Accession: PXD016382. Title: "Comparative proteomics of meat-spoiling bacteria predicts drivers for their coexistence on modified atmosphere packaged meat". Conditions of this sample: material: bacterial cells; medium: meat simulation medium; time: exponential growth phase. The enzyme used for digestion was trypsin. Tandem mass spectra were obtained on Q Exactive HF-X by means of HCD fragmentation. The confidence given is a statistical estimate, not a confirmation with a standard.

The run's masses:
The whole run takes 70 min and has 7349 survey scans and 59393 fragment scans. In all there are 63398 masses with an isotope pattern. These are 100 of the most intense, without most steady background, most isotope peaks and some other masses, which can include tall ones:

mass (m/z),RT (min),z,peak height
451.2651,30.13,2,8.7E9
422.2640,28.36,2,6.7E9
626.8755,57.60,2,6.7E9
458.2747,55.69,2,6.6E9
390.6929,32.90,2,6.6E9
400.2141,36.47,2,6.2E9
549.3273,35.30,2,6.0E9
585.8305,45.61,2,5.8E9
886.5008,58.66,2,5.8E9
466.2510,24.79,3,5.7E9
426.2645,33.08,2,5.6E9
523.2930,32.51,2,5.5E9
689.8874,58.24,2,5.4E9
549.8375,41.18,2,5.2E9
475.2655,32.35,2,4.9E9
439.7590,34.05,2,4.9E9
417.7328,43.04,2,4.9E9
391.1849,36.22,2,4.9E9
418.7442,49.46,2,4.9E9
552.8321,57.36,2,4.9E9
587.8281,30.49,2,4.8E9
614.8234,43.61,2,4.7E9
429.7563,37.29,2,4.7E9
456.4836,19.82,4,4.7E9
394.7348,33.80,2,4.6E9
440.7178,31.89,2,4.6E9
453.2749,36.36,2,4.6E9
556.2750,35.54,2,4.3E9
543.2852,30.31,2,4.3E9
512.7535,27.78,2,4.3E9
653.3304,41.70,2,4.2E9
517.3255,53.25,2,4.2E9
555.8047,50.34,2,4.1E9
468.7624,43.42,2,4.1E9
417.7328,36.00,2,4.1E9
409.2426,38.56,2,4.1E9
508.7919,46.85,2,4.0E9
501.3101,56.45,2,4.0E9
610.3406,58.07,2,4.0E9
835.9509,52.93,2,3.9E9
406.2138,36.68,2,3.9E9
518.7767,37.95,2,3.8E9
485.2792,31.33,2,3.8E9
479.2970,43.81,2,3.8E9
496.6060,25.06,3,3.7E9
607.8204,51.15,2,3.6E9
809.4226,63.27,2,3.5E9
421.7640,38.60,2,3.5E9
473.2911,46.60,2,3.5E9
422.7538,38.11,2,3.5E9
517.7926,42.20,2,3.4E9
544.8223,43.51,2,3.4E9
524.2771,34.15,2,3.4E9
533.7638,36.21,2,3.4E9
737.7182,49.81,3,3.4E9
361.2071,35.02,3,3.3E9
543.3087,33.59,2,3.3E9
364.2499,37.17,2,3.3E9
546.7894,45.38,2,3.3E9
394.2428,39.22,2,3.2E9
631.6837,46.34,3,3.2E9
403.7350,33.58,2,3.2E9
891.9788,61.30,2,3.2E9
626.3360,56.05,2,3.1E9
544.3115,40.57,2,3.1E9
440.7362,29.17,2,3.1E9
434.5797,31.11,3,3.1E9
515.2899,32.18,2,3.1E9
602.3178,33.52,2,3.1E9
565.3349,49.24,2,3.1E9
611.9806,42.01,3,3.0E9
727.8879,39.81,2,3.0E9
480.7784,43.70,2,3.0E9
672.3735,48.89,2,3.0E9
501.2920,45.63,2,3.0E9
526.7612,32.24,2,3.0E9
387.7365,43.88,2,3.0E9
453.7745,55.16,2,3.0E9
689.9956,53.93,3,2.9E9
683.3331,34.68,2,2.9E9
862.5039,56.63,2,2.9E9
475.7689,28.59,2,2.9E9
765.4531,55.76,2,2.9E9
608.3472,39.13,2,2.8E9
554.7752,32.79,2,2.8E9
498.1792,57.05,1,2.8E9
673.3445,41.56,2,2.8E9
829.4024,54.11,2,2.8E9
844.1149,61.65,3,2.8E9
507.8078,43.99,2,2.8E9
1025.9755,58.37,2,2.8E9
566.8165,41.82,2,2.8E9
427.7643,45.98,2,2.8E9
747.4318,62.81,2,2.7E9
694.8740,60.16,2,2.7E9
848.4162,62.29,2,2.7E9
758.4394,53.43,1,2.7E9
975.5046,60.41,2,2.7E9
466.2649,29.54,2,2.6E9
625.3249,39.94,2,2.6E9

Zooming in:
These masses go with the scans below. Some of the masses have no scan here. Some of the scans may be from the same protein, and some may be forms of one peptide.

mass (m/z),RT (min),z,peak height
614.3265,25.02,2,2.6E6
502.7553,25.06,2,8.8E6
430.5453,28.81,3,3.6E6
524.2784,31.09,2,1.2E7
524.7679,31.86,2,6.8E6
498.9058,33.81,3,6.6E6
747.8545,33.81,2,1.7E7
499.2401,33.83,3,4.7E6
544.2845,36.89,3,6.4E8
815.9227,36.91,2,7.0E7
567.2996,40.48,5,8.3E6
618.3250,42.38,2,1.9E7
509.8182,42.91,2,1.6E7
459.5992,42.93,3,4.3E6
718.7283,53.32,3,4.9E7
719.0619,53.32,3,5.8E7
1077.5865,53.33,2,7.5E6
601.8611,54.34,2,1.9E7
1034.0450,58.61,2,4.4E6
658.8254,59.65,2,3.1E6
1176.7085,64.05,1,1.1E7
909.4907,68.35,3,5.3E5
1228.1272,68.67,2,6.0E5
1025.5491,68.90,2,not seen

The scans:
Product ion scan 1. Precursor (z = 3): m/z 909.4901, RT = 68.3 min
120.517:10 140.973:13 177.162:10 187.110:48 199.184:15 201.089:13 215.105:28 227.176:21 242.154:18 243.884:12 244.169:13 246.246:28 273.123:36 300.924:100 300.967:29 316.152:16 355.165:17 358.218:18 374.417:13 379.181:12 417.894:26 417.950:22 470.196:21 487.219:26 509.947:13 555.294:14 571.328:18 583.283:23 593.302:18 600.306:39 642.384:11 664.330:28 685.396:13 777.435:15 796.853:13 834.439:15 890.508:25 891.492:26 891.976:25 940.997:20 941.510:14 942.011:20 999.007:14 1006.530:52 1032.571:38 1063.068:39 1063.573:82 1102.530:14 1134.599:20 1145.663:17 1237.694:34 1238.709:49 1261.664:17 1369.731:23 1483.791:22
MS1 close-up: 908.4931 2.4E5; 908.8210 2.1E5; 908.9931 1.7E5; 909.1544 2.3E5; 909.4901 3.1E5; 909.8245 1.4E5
Interpreted peaks:
mz,ion
1063.573,y21 2+ isotope
1006.530,y20 2+
187.110,a2
600.306,b6
1063.068,y21 2+
273.123,int(TGN)
1237.694,y13
215.105,b2
664.330,y8
487.219,b5
890.508,y10
583.283,b6-NH3
1483.791,y15
470.196,b5-NH3
940.997,y19 2+
358.218,int(IIM)
593.302,y7
355.165,b4-H2O
316.152,b3
834.439,y17 2+
Best candidate: DVTGNIIMVNLADMPHLLIAGSTGSGK picked at isotope +2
Confidence: 0.90
Source protein: Cell division protein FtsK (C122C_1812, A0ABP2B2X2)

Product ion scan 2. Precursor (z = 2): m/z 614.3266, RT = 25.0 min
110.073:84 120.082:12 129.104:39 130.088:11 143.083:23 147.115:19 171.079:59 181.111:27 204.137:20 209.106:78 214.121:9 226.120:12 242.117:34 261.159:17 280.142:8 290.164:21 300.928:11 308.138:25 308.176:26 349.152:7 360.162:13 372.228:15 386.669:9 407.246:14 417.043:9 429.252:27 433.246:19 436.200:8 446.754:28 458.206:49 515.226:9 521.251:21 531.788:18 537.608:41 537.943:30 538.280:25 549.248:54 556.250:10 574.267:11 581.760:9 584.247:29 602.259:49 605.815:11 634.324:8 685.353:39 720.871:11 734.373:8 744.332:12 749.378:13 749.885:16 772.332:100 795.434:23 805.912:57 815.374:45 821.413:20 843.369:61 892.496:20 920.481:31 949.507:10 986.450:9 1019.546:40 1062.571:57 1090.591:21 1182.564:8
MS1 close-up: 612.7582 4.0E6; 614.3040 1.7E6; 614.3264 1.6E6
Interpreted peaks:
mz,ion
110.073,imm H
209.106,b2
1019.546,y10
129.104,y1-H2O
920.481,y9
181.111,a2
308.176,b3
1090.591,y11
290.164,b3-H2O
821.413,y8
147.115,y1
433.246,y4
261.159,y2
407.246,b4
605.815,prec-NH3 2+
130.088,y1-NH3
734.373,y7
Best candidate: HAVVSSVDTANK
Confidence: 0.99
Source protein: Preprotein translocase subunit YajC (yajC, A0A9Q3SY76)

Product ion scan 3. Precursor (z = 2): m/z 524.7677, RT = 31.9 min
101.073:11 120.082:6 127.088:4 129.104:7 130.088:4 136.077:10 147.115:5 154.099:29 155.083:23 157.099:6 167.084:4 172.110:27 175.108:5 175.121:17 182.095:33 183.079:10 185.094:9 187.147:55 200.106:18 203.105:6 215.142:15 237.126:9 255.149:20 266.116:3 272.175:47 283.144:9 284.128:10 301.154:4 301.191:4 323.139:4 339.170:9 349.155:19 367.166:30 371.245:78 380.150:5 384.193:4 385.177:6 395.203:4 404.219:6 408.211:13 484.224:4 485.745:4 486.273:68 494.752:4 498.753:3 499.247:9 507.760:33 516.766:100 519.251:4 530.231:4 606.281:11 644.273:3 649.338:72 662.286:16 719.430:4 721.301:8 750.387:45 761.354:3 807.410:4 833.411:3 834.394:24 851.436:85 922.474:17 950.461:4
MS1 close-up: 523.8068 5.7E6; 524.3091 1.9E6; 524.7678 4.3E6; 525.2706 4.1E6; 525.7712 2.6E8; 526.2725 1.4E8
Interpreted peaks:
mz,ion
187.147,a2
834.394,y8
215.142,b2
606.281,y6
129.104,y1-H2O
404.219,y4
147.115,y1
130.088,y1-NH3
519.251,y5
Best candidate: TILDSN[Deamidated]GAEK
Confidence: 0.80
Source protein: Cell division protein FtsK (C122C_1812, A0ABP2B2X2), if the peptide is right

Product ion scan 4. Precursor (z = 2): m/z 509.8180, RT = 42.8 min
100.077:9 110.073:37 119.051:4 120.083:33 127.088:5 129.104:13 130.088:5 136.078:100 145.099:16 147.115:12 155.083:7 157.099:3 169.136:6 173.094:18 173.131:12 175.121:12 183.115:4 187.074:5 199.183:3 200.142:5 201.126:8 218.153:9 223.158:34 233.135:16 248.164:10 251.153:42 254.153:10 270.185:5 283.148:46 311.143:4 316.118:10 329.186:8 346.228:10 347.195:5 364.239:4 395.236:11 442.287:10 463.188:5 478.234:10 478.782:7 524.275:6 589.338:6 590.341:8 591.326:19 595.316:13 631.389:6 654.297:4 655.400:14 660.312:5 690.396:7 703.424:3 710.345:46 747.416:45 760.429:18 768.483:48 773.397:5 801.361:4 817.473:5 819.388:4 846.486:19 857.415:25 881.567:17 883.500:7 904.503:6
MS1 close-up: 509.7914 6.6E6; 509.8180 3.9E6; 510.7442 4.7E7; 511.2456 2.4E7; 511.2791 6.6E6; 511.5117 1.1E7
Interpreted peaks:
mz,ion
768.483,y7
251.153,b2
110.073,imm H
223.158,a2
881.567,y8
655.400,y6
175.121,y1
442.287,y4
346.228,b3-H2O
364.239,b3
Best candidate: HLLNVPLGR
Confidence: 0.99
Source protein: Cell division protein FtsK (C122C_1812, A0ABP2B2X2)
Looks chimeric with: ATVGVLMEAK, 2+, precursor 509.79. Ions: y1 147.115, b2 173.094, y2 218.153, b4 329.186, y3 347.195, y5 591.326, y6 690.396, y7 747.416, y8 846.486

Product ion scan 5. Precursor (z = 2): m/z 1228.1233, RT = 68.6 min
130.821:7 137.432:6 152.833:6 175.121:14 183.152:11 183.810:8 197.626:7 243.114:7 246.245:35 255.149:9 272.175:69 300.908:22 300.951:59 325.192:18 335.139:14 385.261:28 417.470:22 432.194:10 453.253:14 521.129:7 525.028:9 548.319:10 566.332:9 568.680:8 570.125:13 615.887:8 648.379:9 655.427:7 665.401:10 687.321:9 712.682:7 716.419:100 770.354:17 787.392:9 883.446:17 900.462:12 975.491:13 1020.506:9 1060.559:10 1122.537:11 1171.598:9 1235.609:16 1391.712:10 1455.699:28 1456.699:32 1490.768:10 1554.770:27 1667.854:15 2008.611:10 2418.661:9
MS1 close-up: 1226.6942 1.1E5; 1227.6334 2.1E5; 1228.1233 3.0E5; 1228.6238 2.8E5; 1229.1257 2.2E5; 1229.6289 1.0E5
Interpreted peaks: no assignments
Best candidate: unassigned

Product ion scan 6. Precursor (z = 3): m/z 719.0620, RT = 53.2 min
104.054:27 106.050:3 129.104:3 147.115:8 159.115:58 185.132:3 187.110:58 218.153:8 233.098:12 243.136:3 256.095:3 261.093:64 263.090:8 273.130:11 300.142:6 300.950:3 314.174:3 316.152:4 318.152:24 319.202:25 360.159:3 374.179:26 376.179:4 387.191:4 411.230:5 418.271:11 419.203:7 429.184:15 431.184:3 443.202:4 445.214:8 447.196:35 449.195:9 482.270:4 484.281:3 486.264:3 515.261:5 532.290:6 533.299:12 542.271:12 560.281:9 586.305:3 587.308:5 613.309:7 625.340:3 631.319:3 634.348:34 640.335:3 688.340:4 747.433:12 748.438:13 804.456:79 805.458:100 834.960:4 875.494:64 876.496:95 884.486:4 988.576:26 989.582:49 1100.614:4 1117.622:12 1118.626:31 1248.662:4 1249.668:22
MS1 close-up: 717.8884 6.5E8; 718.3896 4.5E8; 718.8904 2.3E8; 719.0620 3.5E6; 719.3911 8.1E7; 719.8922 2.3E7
Interpreted peaks: no assignments
Best candidate: not identified

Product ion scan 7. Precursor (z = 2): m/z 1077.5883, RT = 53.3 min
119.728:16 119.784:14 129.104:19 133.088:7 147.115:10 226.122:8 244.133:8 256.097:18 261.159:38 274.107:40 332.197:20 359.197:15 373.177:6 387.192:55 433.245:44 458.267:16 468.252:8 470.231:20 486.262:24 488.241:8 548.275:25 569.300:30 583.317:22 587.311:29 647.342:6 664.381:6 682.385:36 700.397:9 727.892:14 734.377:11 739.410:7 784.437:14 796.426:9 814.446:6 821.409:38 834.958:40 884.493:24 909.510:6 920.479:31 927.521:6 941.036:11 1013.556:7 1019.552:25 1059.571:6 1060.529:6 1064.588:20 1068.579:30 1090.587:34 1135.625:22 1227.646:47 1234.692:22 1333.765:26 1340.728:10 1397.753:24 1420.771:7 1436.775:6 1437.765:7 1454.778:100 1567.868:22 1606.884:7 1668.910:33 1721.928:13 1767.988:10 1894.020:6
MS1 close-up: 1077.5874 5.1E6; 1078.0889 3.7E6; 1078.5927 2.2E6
Against scan 2, the neutral mass is about 926.52 Da heavier. Recurring here: that scan's y1, y2, y4, y7, y8, y9, y10 and y11. Shifted by that mass: scan 2's b2 to 1135.625 (b12 here), b3 to 1234.692 (b13 here), b4 to 1333.765 (b14 here).
Interpreted peaks:
mz,ion
1454.778,y15
387.192,b4
1227.646,y12
433.245,y4
274.107,b3
834.958,y17 2+
261.159,y2
821.409,y8
682.385,b7-H2O
1090.587,y11
1668.910,y17
920.479,y9
1068.579,prec-H2O 2+
569.300,b6-H2O
587.311,b6
1333.765,b14
1019.552,y10
548.275,y5
486.262,b5
884.493,y18 2+
1397.753,y14
1567.868,y16
1234.692,b13
1135.625,b12
332.197,y3
1064.588,b11
129.104,y1-H2O
256.097,b3-H2O
458.267,a5
359.197,a4
727.892,y15 2+
784.437,y16 2+
1721.928,b18
941.036,y19 2+
734.377,y7
1767.988,y18
1340.728,y13
147.115,y1
700.397,b7
796.426,b9-H2O
244.133,y2-NH3
468.252,b5-H2O
739.410,b8-H2O
647.342,y6
1894.020,b20
1436.775,y15-H2O
814.446,b9
909.510,b10-H2O
927.521,b10
Best candidate: GSEIVTIGGLHAVVSSVDTANK
Confidence: 0.99
Source protein: Preprotein translocase subunit YajC (yajC, A0A9Q3SY76)

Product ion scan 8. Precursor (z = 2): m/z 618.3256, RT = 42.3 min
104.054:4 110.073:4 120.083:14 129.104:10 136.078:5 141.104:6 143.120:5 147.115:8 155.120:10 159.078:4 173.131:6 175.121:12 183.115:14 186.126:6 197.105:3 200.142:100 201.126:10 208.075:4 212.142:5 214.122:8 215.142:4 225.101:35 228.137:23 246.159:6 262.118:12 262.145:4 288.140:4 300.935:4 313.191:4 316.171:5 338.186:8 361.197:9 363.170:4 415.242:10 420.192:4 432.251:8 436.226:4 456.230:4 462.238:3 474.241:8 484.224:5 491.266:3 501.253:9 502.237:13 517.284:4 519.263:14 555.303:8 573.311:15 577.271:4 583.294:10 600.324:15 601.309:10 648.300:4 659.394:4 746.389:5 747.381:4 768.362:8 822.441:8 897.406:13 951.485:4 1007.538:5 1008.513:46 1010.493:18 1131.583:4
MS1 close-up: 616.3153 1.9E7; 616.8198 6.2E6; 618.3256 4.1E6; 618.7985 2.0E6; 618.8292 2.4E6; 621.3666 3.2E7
Interpreted peaks:
mz,ion
200.142,a2
1008.513,y9
228.137,b2
129.104,y1-H2O
147.115,y1
432.251,y4
822.441,y7
136.078,imm Y
262.145,y2
577.271,b5
951.485,y8
462.238,int(YNLA)
Best candidate: NIGEYNLAVDK
Confidence: 0.99
Source protein: Cell division protein FtsK (C122C_1812, A0ABP2B2X2)

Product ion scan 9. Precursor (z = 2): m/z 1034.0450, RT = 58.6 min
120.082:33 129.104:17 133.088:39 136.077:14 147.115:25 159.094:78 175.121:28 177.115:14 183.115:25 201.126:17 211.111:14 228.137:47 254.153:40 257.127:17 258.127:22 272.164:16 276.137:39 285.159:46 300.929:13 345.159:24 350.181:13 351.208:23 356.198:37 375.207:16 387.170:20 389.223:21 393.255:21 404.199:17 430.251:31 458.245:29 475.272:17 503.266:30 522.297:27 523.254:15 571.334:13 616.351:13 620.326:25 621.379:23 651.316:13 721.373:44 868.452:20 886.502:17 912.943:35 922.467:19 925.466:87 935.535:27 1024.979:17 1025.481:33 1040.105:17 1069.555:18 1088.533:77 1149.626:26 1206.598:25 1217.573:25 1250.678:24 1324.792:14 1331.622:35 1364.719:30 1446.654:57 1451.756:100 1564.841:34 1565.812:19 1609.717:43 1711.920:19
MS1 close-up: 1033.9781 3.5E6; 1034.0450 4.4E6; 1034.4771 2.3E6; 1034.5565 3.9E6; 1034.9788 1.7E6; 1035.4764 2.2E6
Interpreted peaks:
mz,ion
1451.756,y13
228.137,b2
285.159,b3
276.137,int(GAF)
356.198,b4
1564.841,y14
120.082,imm F
1364.719,y12
503.266,b5
935.535,y8
522.297,y4
1149.626,y10
147.115,y1
1250.678,y11
393.255,y3
389.223,int(GAFI)
1711.920,y15
129.104,y1-H2O
257.127,int(QGA)
404.199,int(QGAF)
475.272,a5
211.111,b2-NH3
616.351,b6
Best candidate: VQGAFISNTDVTNVVEFVK
Confidence: 0.90
Source protein: Cell division protein FtsK (C122C_1812, A0ABP2B2X2)

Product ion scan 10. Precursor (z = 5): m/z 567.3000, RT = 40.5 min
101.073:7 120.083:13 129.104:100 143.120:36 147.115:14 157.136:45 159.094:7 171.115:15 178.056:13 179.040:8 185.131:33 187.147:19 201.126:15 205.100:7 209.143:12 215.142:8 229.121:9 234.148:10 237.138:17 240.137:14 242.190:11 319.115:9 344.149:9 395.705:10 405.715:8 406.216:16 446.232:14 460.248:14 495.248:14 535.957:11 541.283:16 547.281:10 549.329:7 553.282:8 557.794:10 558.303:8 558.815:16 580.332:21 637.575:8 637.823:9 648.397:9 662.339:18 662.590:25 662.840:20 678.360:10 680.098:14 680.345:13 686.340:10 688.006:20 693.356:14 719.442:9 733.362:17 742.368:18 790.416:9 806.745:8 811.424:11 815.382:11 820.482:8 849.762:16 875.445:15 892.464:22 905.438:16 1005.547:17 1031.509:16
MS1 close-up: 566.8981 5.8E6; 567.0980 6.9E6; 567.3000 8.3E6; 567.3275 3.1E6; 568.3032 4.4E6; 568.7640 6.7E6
Interpreted peaks:
mz,ion
129.104,y1-H2O
157.136,a2
185.131,b2
688.006,y19 3+
849.762,y23 3+
1031.509,y19 2+
905.438,y8
147.115,y1
460.248,y4
686.340,y6-NH3
395.705,y7 2+
344.149,int(VED)
790.416,y7
553.282,y10 2+
806.745,y22 3+
Best candidate: IAVEDLKPSEDSAEKITVDSDKPSEK picked at isotope +2
Confidence: 0.90
Source protein: Preprotein translocase subunit YajC (yajC, A0A9Q3SY76)

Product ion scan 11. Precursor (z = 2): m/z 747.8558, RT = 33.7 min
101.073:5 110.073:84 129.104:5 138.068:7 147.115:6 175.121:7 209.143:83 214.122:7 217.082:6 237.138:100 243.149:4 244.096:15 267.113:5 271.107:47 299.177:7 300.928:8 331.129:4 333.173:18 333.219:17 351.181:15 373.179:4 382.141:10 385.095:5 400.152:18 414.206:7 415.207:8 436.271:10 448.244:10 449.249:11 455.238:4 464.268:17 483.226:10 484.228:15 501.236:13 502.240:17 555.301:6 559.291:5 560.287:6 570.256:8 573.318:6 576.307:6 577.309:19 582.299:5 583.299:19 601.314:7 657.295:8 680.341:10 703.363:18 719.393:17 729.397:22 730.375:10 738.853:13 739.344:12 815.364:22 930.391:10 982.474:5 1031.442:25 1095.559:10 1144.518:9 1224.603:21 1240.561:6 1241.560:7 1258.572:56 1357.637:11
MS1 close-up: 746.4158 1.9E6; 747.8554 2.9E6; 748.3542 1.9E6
Interpreted peaks:
mz,ion
237.138,b2
110.073,imm H
209.143,a2
1258.572,y12
271.107,y2
1031.442,y10
815.364,y8
1224.603,b12
400.152,y3
333.173,b3-H2O
464.268,b4
351.181,b3
738.853,prec-H2O 2+
739.344,prec-NH3 2+
1357.637,y13
680.341,b6
1095.559,b11
930.391,y9
436.271,a4
483.226,b10-NH3 2+
382.141,y3-H2O
1144.518,y11
657.295,y6
570.256,y5
1241.560,y12-H2O isotope
214.122,int(VN)
1240.561,y12-H2O
982.474,b10
267.113,int(EH)
Best candidate: HVNITDGTSGIEHD
Confidence: 0.99
Source protein: Cell division protein FtsK (C122C_1812, A0ABP2B2X2)

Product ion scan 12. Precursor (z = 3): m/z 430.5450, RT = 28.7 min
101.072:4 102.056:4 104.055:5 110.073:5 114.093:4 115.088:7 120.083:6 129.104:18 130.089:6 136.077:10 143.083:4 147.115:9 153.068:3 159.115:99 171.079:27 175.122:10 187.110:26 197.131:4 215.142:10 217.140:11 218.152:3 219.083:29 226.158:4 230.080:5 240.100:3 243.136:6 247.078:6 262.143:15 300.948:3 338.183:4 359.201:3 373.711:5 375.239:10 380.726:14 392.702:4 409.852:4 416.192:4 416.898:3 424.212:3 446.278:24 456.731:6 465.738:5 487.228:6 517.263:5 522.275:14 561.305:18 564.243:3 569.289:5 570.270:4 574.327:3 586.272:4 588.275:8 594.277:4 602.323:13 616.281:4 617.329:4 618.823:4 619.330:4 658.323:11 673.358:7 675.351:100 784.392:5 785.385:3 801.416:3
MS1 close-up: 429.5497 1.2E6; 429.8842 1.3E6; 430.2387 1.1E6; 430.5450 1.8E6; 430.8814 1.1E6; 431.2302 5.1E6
Interpreted peaks:
mz,ion
219.083,a2
129.104,y1-H2O
262.143,y2
522.275,y9 2+
602.323,y5
147.115,y1
673.358,y6
456.731,y8-H2O 2+
247.078,b2
130.089,y1-NH3
104.055,imm M
465.738,y8 2+
784.392,y7-NH3
102.056,imm E
101.072,imm Q
392.702,y7-NH3 2+
801.416,y7
Best candidate: DMIEQAPKDDK
Confidence: 0.99
Source protein: Cell division protein FtsK (C122C_1812, A0ABP2B2X2)
Looks chimeric with: SVNDALSR, 2+, precursor 431.23. Ions: y1 175.122, b2 187.110, y3 375.239, y4 446.278, y5 561.305, y6 675.351

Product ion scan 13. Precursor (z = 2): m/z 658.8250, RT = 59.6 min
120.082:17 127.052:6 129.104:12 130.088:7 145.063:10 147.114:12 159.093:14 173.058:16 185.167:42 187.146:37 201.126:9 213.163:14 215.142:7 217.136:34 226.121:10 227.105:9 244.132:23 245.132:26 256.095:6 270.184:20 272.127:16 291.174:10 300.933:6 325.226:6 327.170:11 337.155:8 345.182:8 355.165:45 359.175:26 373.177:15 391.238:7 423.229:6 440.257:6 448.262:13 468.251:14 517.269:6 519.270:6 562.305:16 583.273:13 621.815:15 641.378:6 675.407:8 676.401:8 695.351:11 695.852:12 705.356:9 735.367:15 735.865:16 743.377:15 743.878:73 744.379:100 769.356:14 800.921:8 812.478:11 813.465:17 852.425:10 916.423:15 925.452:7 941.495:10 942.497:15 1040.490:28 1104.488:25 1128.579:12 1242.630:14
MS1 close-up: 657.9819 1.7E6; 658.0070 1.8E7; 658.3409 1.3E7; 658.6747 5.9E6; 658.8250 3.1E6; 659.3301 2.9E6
Interpreted peaks:
mz,ion
185.167,a2
1040.490,y8-CH4SO
1104.488,y8
270.184,b3
120.082,imm F
916.423,y6
213.163,b2
769.356,y5
159.093,imm W
583.273,y4
852.425,y6-CH4SO
705.356,y5-CH4SO
519.270,y4-CH4SO
Best candidate: IVGMFWFM[Oxidation]NR
Confidence: 0.80
Source protein: Preprotein translocase subunit YajC (yajC, A0A9Q3SY76), if the peptide is right

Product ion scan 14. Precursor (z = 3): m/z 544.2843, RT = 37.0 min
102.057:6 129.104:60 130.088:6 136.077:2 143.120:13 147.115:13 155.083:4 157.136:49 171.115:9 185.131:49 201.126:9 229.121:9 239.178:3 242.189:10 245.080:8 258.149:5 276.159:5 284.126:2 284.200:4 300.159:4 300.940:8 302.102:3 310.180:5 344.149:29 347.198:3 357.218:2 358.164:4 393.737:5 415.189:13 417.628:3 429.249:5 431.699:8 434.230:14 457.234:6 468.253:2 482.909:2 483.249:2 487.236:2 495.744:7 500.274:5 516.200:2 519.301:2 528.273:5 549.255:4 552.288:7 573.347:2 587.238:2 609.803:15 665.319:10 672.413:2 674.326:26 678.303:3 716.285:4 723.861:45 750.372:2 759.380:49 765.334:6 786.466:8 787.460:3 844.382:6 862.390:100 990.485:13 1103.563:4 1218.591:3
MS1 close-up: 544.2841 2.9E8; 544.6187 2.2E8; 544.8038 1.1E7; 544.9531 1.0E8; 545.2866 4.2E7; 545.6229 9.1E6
Interpreted peaks:
mz,ion
862.390,y8
129.104,y1-H2O
759.380,y14 2+
185.131,b2
157.136,a2
723.861,y13 2+
344.149,int(VED)
674.326,y12 2+
609.803,y11 2+
434.230,y4
990.485,y9
147.115,y1
143.120,int(AV-CO)
415.189,int(AVED)
242.189,int(LK)
665.319,y12-H2O 2+
201.126,int(VE-CO)
171.115,int(AV)
229.121,int(VE)
245.080,int(ED)
431.699,y8 2+
552.288,y10 2+
495.744,y9 2+
457.234,int(VEDL)
130.088,y1-NH3
102.057,imm E
844.382,y8-H2O
765.334,y7
528.273,b5
500.274,a5
258.149,y2-H2O
276.159,y2
358.164,int(EDL)
284.200,b3
1103.563,y10
300.159,int(AVE)
549.255,y5
347.198,y3
678.303,y6
1218.591,y11
587.238,int(PSEDSA)
516.200,int(PSEDS)
750.372,y14-H2O 2+
482.909,y13 3+
487.236,y9-NH3 2+
357.218,int(DLK)
Best candidate: IAVEDLKPSEDSAEK
Confidence: 0.99
Source protein: Preprotein translocase subunit YajC (yajC, A0A9Q3SY76)

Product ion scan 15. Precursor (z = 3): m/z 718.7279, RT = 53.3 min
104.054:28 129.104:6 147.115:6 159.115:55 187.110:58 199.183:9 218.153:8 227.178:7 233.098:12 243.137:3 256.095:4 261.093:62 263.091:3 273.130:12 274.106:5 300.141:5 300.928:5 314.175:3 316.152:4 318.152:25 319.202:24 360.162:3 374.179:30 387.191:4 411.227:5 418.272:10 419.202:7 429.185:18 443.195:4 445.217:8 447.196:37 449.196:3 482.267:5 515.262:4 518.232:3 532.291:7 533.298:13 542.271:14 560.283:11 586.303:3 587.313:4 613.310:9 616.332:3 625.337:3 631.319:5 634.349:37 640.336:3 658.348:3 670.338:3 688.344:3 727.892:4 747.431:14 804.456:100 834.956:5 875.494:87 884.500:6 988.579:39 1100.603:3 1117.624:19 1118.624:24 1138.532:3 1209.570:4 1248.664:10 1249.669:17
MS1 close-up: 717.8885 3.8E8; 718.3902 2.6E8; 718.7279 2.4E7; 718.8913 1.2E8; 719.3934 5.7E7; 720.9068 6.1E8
The same neutral mass as scan 7, in a different charge state and at about the same time. Recurring here: scan 7's b3, b4, b6, y1, y15 2+, y17 2+ and y18 2+.
Interpreted peaks:
mz,ion
875.494,y18-H2O 2+
1118.624,b12-H2O isotope
1117.624,b12-H2O
884.500,y18 2+
129.104,y1-H2O
147.115,y1
274.106,b3
834.956,y17 2+
587.313,b6
256.095,b3-H2O
387.191,b4
727.892,y15 2+
Best candidate: GSEIVTIGGLHAVVSSVDTANK
Confidence: 0.90
Source protein: Preprotein translocase subunit YajC (yajC, A0A9Q3SY76)
Looks chimeric with: SVMELAGITDVTAK, 2+, precursor 717.89. Ions: b2 187.110, y2 218.153, b3 318.152, y3 319.202, y4 418.272, b4 447.196, y5 533.298, b5 560.283, b6 631.319, y6 634.349, b7 688.344, y7 747.431, y8 804.456, y10 988.579, y12 1248.664

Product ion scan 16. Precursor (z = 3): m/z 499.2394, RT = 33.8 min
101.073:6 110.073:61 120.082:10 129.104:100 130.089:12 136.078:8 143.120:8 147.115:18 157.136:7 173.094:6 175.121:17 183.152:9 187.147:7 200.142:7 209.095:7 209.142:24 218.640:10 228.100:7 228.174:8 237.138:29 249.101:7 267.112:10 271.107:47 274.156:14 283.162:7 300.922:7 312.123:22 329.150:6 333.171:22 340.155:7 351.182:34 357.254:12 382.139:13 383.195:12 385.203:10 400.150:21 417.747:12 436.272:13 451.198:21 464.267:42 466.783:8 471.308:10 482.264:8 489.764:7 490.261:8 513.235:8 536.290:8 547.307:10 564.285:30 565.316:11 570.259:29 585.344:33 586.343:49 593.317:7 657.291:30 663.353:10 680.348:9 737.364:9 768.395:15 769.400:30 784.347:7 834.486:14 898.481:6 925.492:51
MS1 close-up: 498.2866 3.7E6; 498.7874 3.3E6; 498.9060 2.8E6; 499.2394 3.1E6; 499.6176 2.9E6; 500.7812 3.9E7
Interpreted peaks:
mz,ion
110.073,imm H
271.107,y2
464.267,b4
351.182,b3
657.291,y6
570.259,y5
237.138,b2
209.142,a2
333.171,b3-H2O
400.150,y3
274.156,b5-H2O 2+
382.139,y3-H2O
436.272,a4
565.316,b5
547.307,b5-H2O
737.364,b7
680.348,b6
513.235,y4
283.162,b5 2+
329.150,y6 2+
Best candidate: HVNITDGTSGIEHD picked at isotope +1
Confidence: 0.99
Source protein: Cell division protein FtsK (C122C_1812, A0ABP2B2X2)

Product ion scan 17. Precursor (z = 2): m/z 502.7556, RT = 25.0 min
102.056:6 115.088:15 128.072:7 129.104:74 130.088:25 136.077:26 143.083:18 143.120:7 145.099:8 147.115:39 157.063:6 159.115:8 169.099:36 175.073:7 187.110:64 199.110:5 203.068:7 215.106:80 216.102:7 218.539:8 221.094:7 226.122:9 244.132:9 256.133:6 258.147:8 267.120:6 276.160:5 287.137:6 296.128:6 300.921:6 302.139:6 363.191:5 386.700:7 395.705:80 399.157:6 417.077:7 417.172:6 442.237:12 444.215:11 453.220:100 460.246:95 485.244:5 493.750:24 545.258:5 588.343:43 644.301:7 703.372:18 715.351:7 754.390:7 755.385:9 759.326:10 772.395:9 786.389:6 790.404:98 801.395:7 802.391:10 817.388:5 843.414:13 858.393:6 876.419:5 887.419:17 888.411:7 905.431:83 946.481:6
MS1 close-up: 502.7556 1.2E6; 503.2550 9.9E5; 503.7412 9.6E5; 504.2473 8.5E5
Interpreted peaks:
mz,ion
453.220,y8 2+
790.404,y7
460.246,y4
905.431,y8
395.705,y7 2+
215.106,b2
129.104,y1-H2O
187.110,a2
588.343,y5
147.115,y1
130.088,y1-NH3
493.750,prec-H2O 2+
703.372,y6
887.419,y8-H2O
442.237,y4-H2O
444.215,y8-H2O 2+
244.132,int(DK)
772.395,y7-H2O
258.147,y2-H2O
175.073,int(DS-CO)
888.411,y8-NH3
386.700,y7-H2O 2+
203.068,int(DS)
302.139,b3
102.056,imm E
399.157,b4-H2O
858.393,b8
417.172,b4
276.160,y2
363.191,y3
545.258,b5
Best candidate: VDSDKPSEK
Confidence: 0.99
Source protein: Preprotein translocase subunit YajC (yajC, A0A9Q3SY76)

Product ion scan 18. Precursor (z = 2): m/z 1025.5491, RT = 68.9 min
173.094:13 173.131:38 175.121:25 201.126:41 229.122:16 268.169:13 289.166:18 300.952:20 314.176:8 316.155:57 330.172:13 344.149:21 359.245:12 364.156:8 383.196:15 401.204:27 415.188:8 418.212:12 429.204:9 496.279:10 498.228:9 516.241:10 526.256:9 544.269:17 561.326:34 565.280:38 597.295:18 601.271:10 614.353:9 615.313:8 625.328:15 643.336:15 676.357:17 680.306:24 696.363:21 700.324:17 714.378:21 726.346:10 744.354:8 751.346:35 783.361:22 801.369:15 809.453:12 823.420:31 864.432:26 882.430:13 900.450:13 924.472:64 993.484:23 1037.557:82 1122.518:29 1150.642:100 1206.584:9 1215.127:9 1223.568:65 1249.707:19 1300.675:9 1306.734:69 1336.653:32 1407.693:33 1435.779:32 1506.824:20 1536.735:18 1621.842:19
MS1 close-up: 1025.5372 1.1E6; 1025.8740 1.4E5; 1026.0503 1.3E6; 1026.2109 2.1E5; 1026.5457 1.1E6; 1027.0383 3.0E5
Interpreted peaks:
mz,ion
1150.642,y10
1037.557,y9
1306.734,y12
924.472,y8
316.155,b3
201.126,b2
173.131,a2
561.326,y5
1435.779,y13
823.420,y7
175.121,y1
783.361,b8-H2O
344.149,int(DLD)
1506.824,y14
1249.707,y11
1621.842,y15
597.295,b6-H2O
676.357,y6
544.269,b5
229.122,int(DL)
801.369,b8
900.450,b9
882.430,b9-H2O
359.245,y3
726.346,b7-H2O
526.256,b5-H2O
429.204,int(LDAE)
364.156,int(TFD)
744.354,b7
415.188,int(DLDA)
Best candidate: TVDLDAEGVILTFDMAAIR
Confidence: 0.90
Source protein: Preprotein translocase subunit YajC (yajC, A0A9Q3SY76)
Looks chimeric with: ATLDLEALTEEIADFENR, 2+, precursor 1025.52. Ions: b2 173.094, y2 289.166, y3 418.212, y4 565.280, b6 643.336, y5 680.306, b7 714.378, y6 751.346, y7 864.432, y9 1122.518, y10 1223.568, y11 1336.653, y12 1407.693, y13 1536.735

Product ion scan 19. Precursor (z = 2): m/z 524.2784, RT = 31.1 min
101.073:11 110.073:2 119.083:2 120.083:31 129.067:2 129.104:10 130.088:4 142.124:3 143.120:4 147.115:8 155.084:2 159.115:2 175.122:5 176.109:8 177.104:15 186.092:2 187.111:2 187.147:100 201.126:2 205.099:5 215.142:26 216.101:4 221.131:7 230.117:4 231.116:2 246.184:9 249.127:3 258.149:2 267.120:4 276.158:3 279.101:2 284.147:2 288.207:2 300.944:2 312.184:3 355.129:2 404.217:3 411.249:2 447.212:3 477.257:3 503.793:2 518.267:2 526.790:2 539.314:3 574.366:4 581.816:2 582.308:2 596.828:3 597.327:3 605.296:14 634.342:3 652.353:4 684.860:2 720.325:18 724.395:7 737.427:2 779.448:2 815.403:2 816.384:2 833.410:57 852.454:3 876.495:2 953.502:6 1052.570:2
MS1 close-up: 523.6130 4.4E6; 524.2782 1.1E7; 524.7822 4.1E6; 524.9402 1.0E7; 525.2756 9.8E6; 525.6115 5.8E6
Interpreted peaks:
mz,ion
187.147,a2
833.410,y8
215.142,b2
720.325,y7
605.296,y6
101.073,int(GA-CO)
129.104,y1-H2O
147.115,y1
130.088,y1-NH3
404.217,y4
276.158,y2
518.267,y5
816.384,y8-NH3
815.403,y8-H2O
258.149,y2-H2O
129.067,int(GA)
Best candidate: TILDSNGAEK
Confidence: 0.99
Source protein: Cell division protein FtsK (C122C_1812, A0ABP2B2X2)

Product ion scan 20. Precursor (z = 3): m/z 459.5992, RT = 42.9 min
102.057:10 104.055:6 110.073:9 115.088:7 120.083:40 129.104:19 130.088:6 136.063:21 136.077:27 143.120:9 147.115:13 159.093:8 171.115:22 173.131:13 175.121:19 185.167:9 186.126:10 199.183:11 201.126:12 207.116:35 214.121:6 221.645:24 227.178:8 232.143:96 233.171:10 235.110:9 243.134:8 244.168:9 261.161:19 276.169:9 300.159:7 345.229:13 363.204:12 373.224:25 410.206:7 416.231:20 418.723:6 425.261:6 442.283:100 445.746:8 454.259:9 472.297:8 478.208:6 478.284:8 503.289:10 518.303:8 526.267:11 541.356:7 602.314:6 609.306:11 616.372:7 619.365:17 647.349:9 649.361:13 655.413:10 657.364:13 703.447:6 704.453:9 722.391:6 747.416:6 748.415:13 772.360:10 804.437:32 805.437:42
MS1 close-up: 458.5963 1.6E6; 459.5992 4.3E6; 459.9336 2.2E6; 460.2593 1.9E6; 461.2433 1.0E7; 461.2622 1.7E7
Relative to scan 4, this peptide measures about 358.15 Da heavier. Shared peaks include that scan's y1 and y4. Shifted by that mass: that scan's b2 to 609.306 (b5 here), b3 to 722.391 (b6 here).
Interpreted peaks:
mz,ion
442.283,y4
232.143,y2
221.645,y4 2+
175.121,y1
345.229,y3
609.306,b5
110.073,imm H
478.284,int(HLLN)
410.206,b7-NH3 2+
541.356,y5
478.208,b4-H2O
722.391,b6
418.723,b7 2+
425.261,y4-NH3
Best candidate: DDKHLLNVPLGR
Confidence: 0.99
Source protein: Cell division protein FtsK (C122C_1812, A0ABP2B2X2)

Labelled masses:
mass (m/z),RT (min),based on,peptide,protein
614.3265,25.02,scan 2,HAVVSSVDTANK,yajC
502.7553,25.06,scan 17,VDSDKPSEK,yajC
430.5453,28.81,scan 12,DMIEQAPKDDK,Cell division protein FtsK (A0ABP2B2X2)
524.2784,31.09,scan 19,TILDSNGAEK,Cell division protein FtsK (A0ABP2B2X2)
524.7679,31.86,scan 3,TILDSN[Deamidated]GAEK (uncertain),"Cell division protein FtsK (A0ABP2B2X2), if the peptide is right"
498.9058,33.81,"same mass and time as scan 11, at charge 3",HVNITDGTSGIEHD,Cell division protein FtsK (A0ABP2B2X2)
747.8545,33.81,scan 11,HVNITDGTSGIEHD,Cell division protein FtsK (A0ABP2B2X2)
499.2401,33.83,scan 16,HVNITDGTSGIEHD picked at isotope +1,Cell division protein FtsK (A0ABP2B2X2)
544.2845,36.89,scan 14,IAVEDLKPSEDSAEK,yajC
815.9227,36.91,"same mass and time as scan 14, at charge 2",IAVEDLKPSEDSAEK,yajC
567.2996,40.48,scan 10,IAVEDLKPSEDSAEKITVDSDKPSEK picked at isotope +2,yajC
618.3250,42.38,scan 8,NIGEYNLAVDK,Cell division protein FtsK (A0ABP2B2X2)
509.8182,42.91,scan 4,HLLNVPLGR,Cell division protein FtsK (A0ABP2B2X2)
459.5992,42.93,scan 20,DDKHLLNVPLGR,Cell division protein FtsK (A0ABP2B2X2)
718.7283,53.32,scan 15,GSEIVTIGGLHAVVSSVDTANK,yajC
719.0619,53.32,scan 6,unassigned,-
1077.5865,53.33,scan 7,GSEIVTIGGLHAVVSSVDTANK,yajC
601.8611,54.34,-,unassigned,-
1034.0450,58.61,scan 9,VQGAFISNTDVTNVVEFVK,Cell division protein FtsK (A0ABP2B2X2)
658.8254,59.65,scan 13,IVGMFWFM[Oxidation]NR (uncertain),"yajC, if the peptide is right"
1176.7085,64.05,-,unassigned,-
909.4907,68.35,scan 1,DVTGNIIMVNLADMPHLLIAGSTGSGK picked at isotope +2,Cell division protein FtsK (A0ABP2B2X2)
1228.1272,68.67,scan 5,unassigned,-
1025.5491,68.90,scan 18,TVDLDAEGVILTFDMAAIR,yajC

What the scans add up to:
- Scans 1, 4, 8, 9, 11, 12, 16, 19 and 20: 8 peptides of Cell division protein FtsK (C122C_1812, A0ABP2B2X2). These scans cover residues 426-472, 549-559, 650-659, 678-696 and 784-797 of its 797 residues. Scan 3 may belong here too.
- Scans 2, 7, 10, 14, 15, 17 and 18: 6 peptides of Preprotein translocase subunit YajC (yajC, A0A9Q3SY76). These scans cover residues 40-80 and 93-118 of its 118 residues. Scan 13 may belong here too.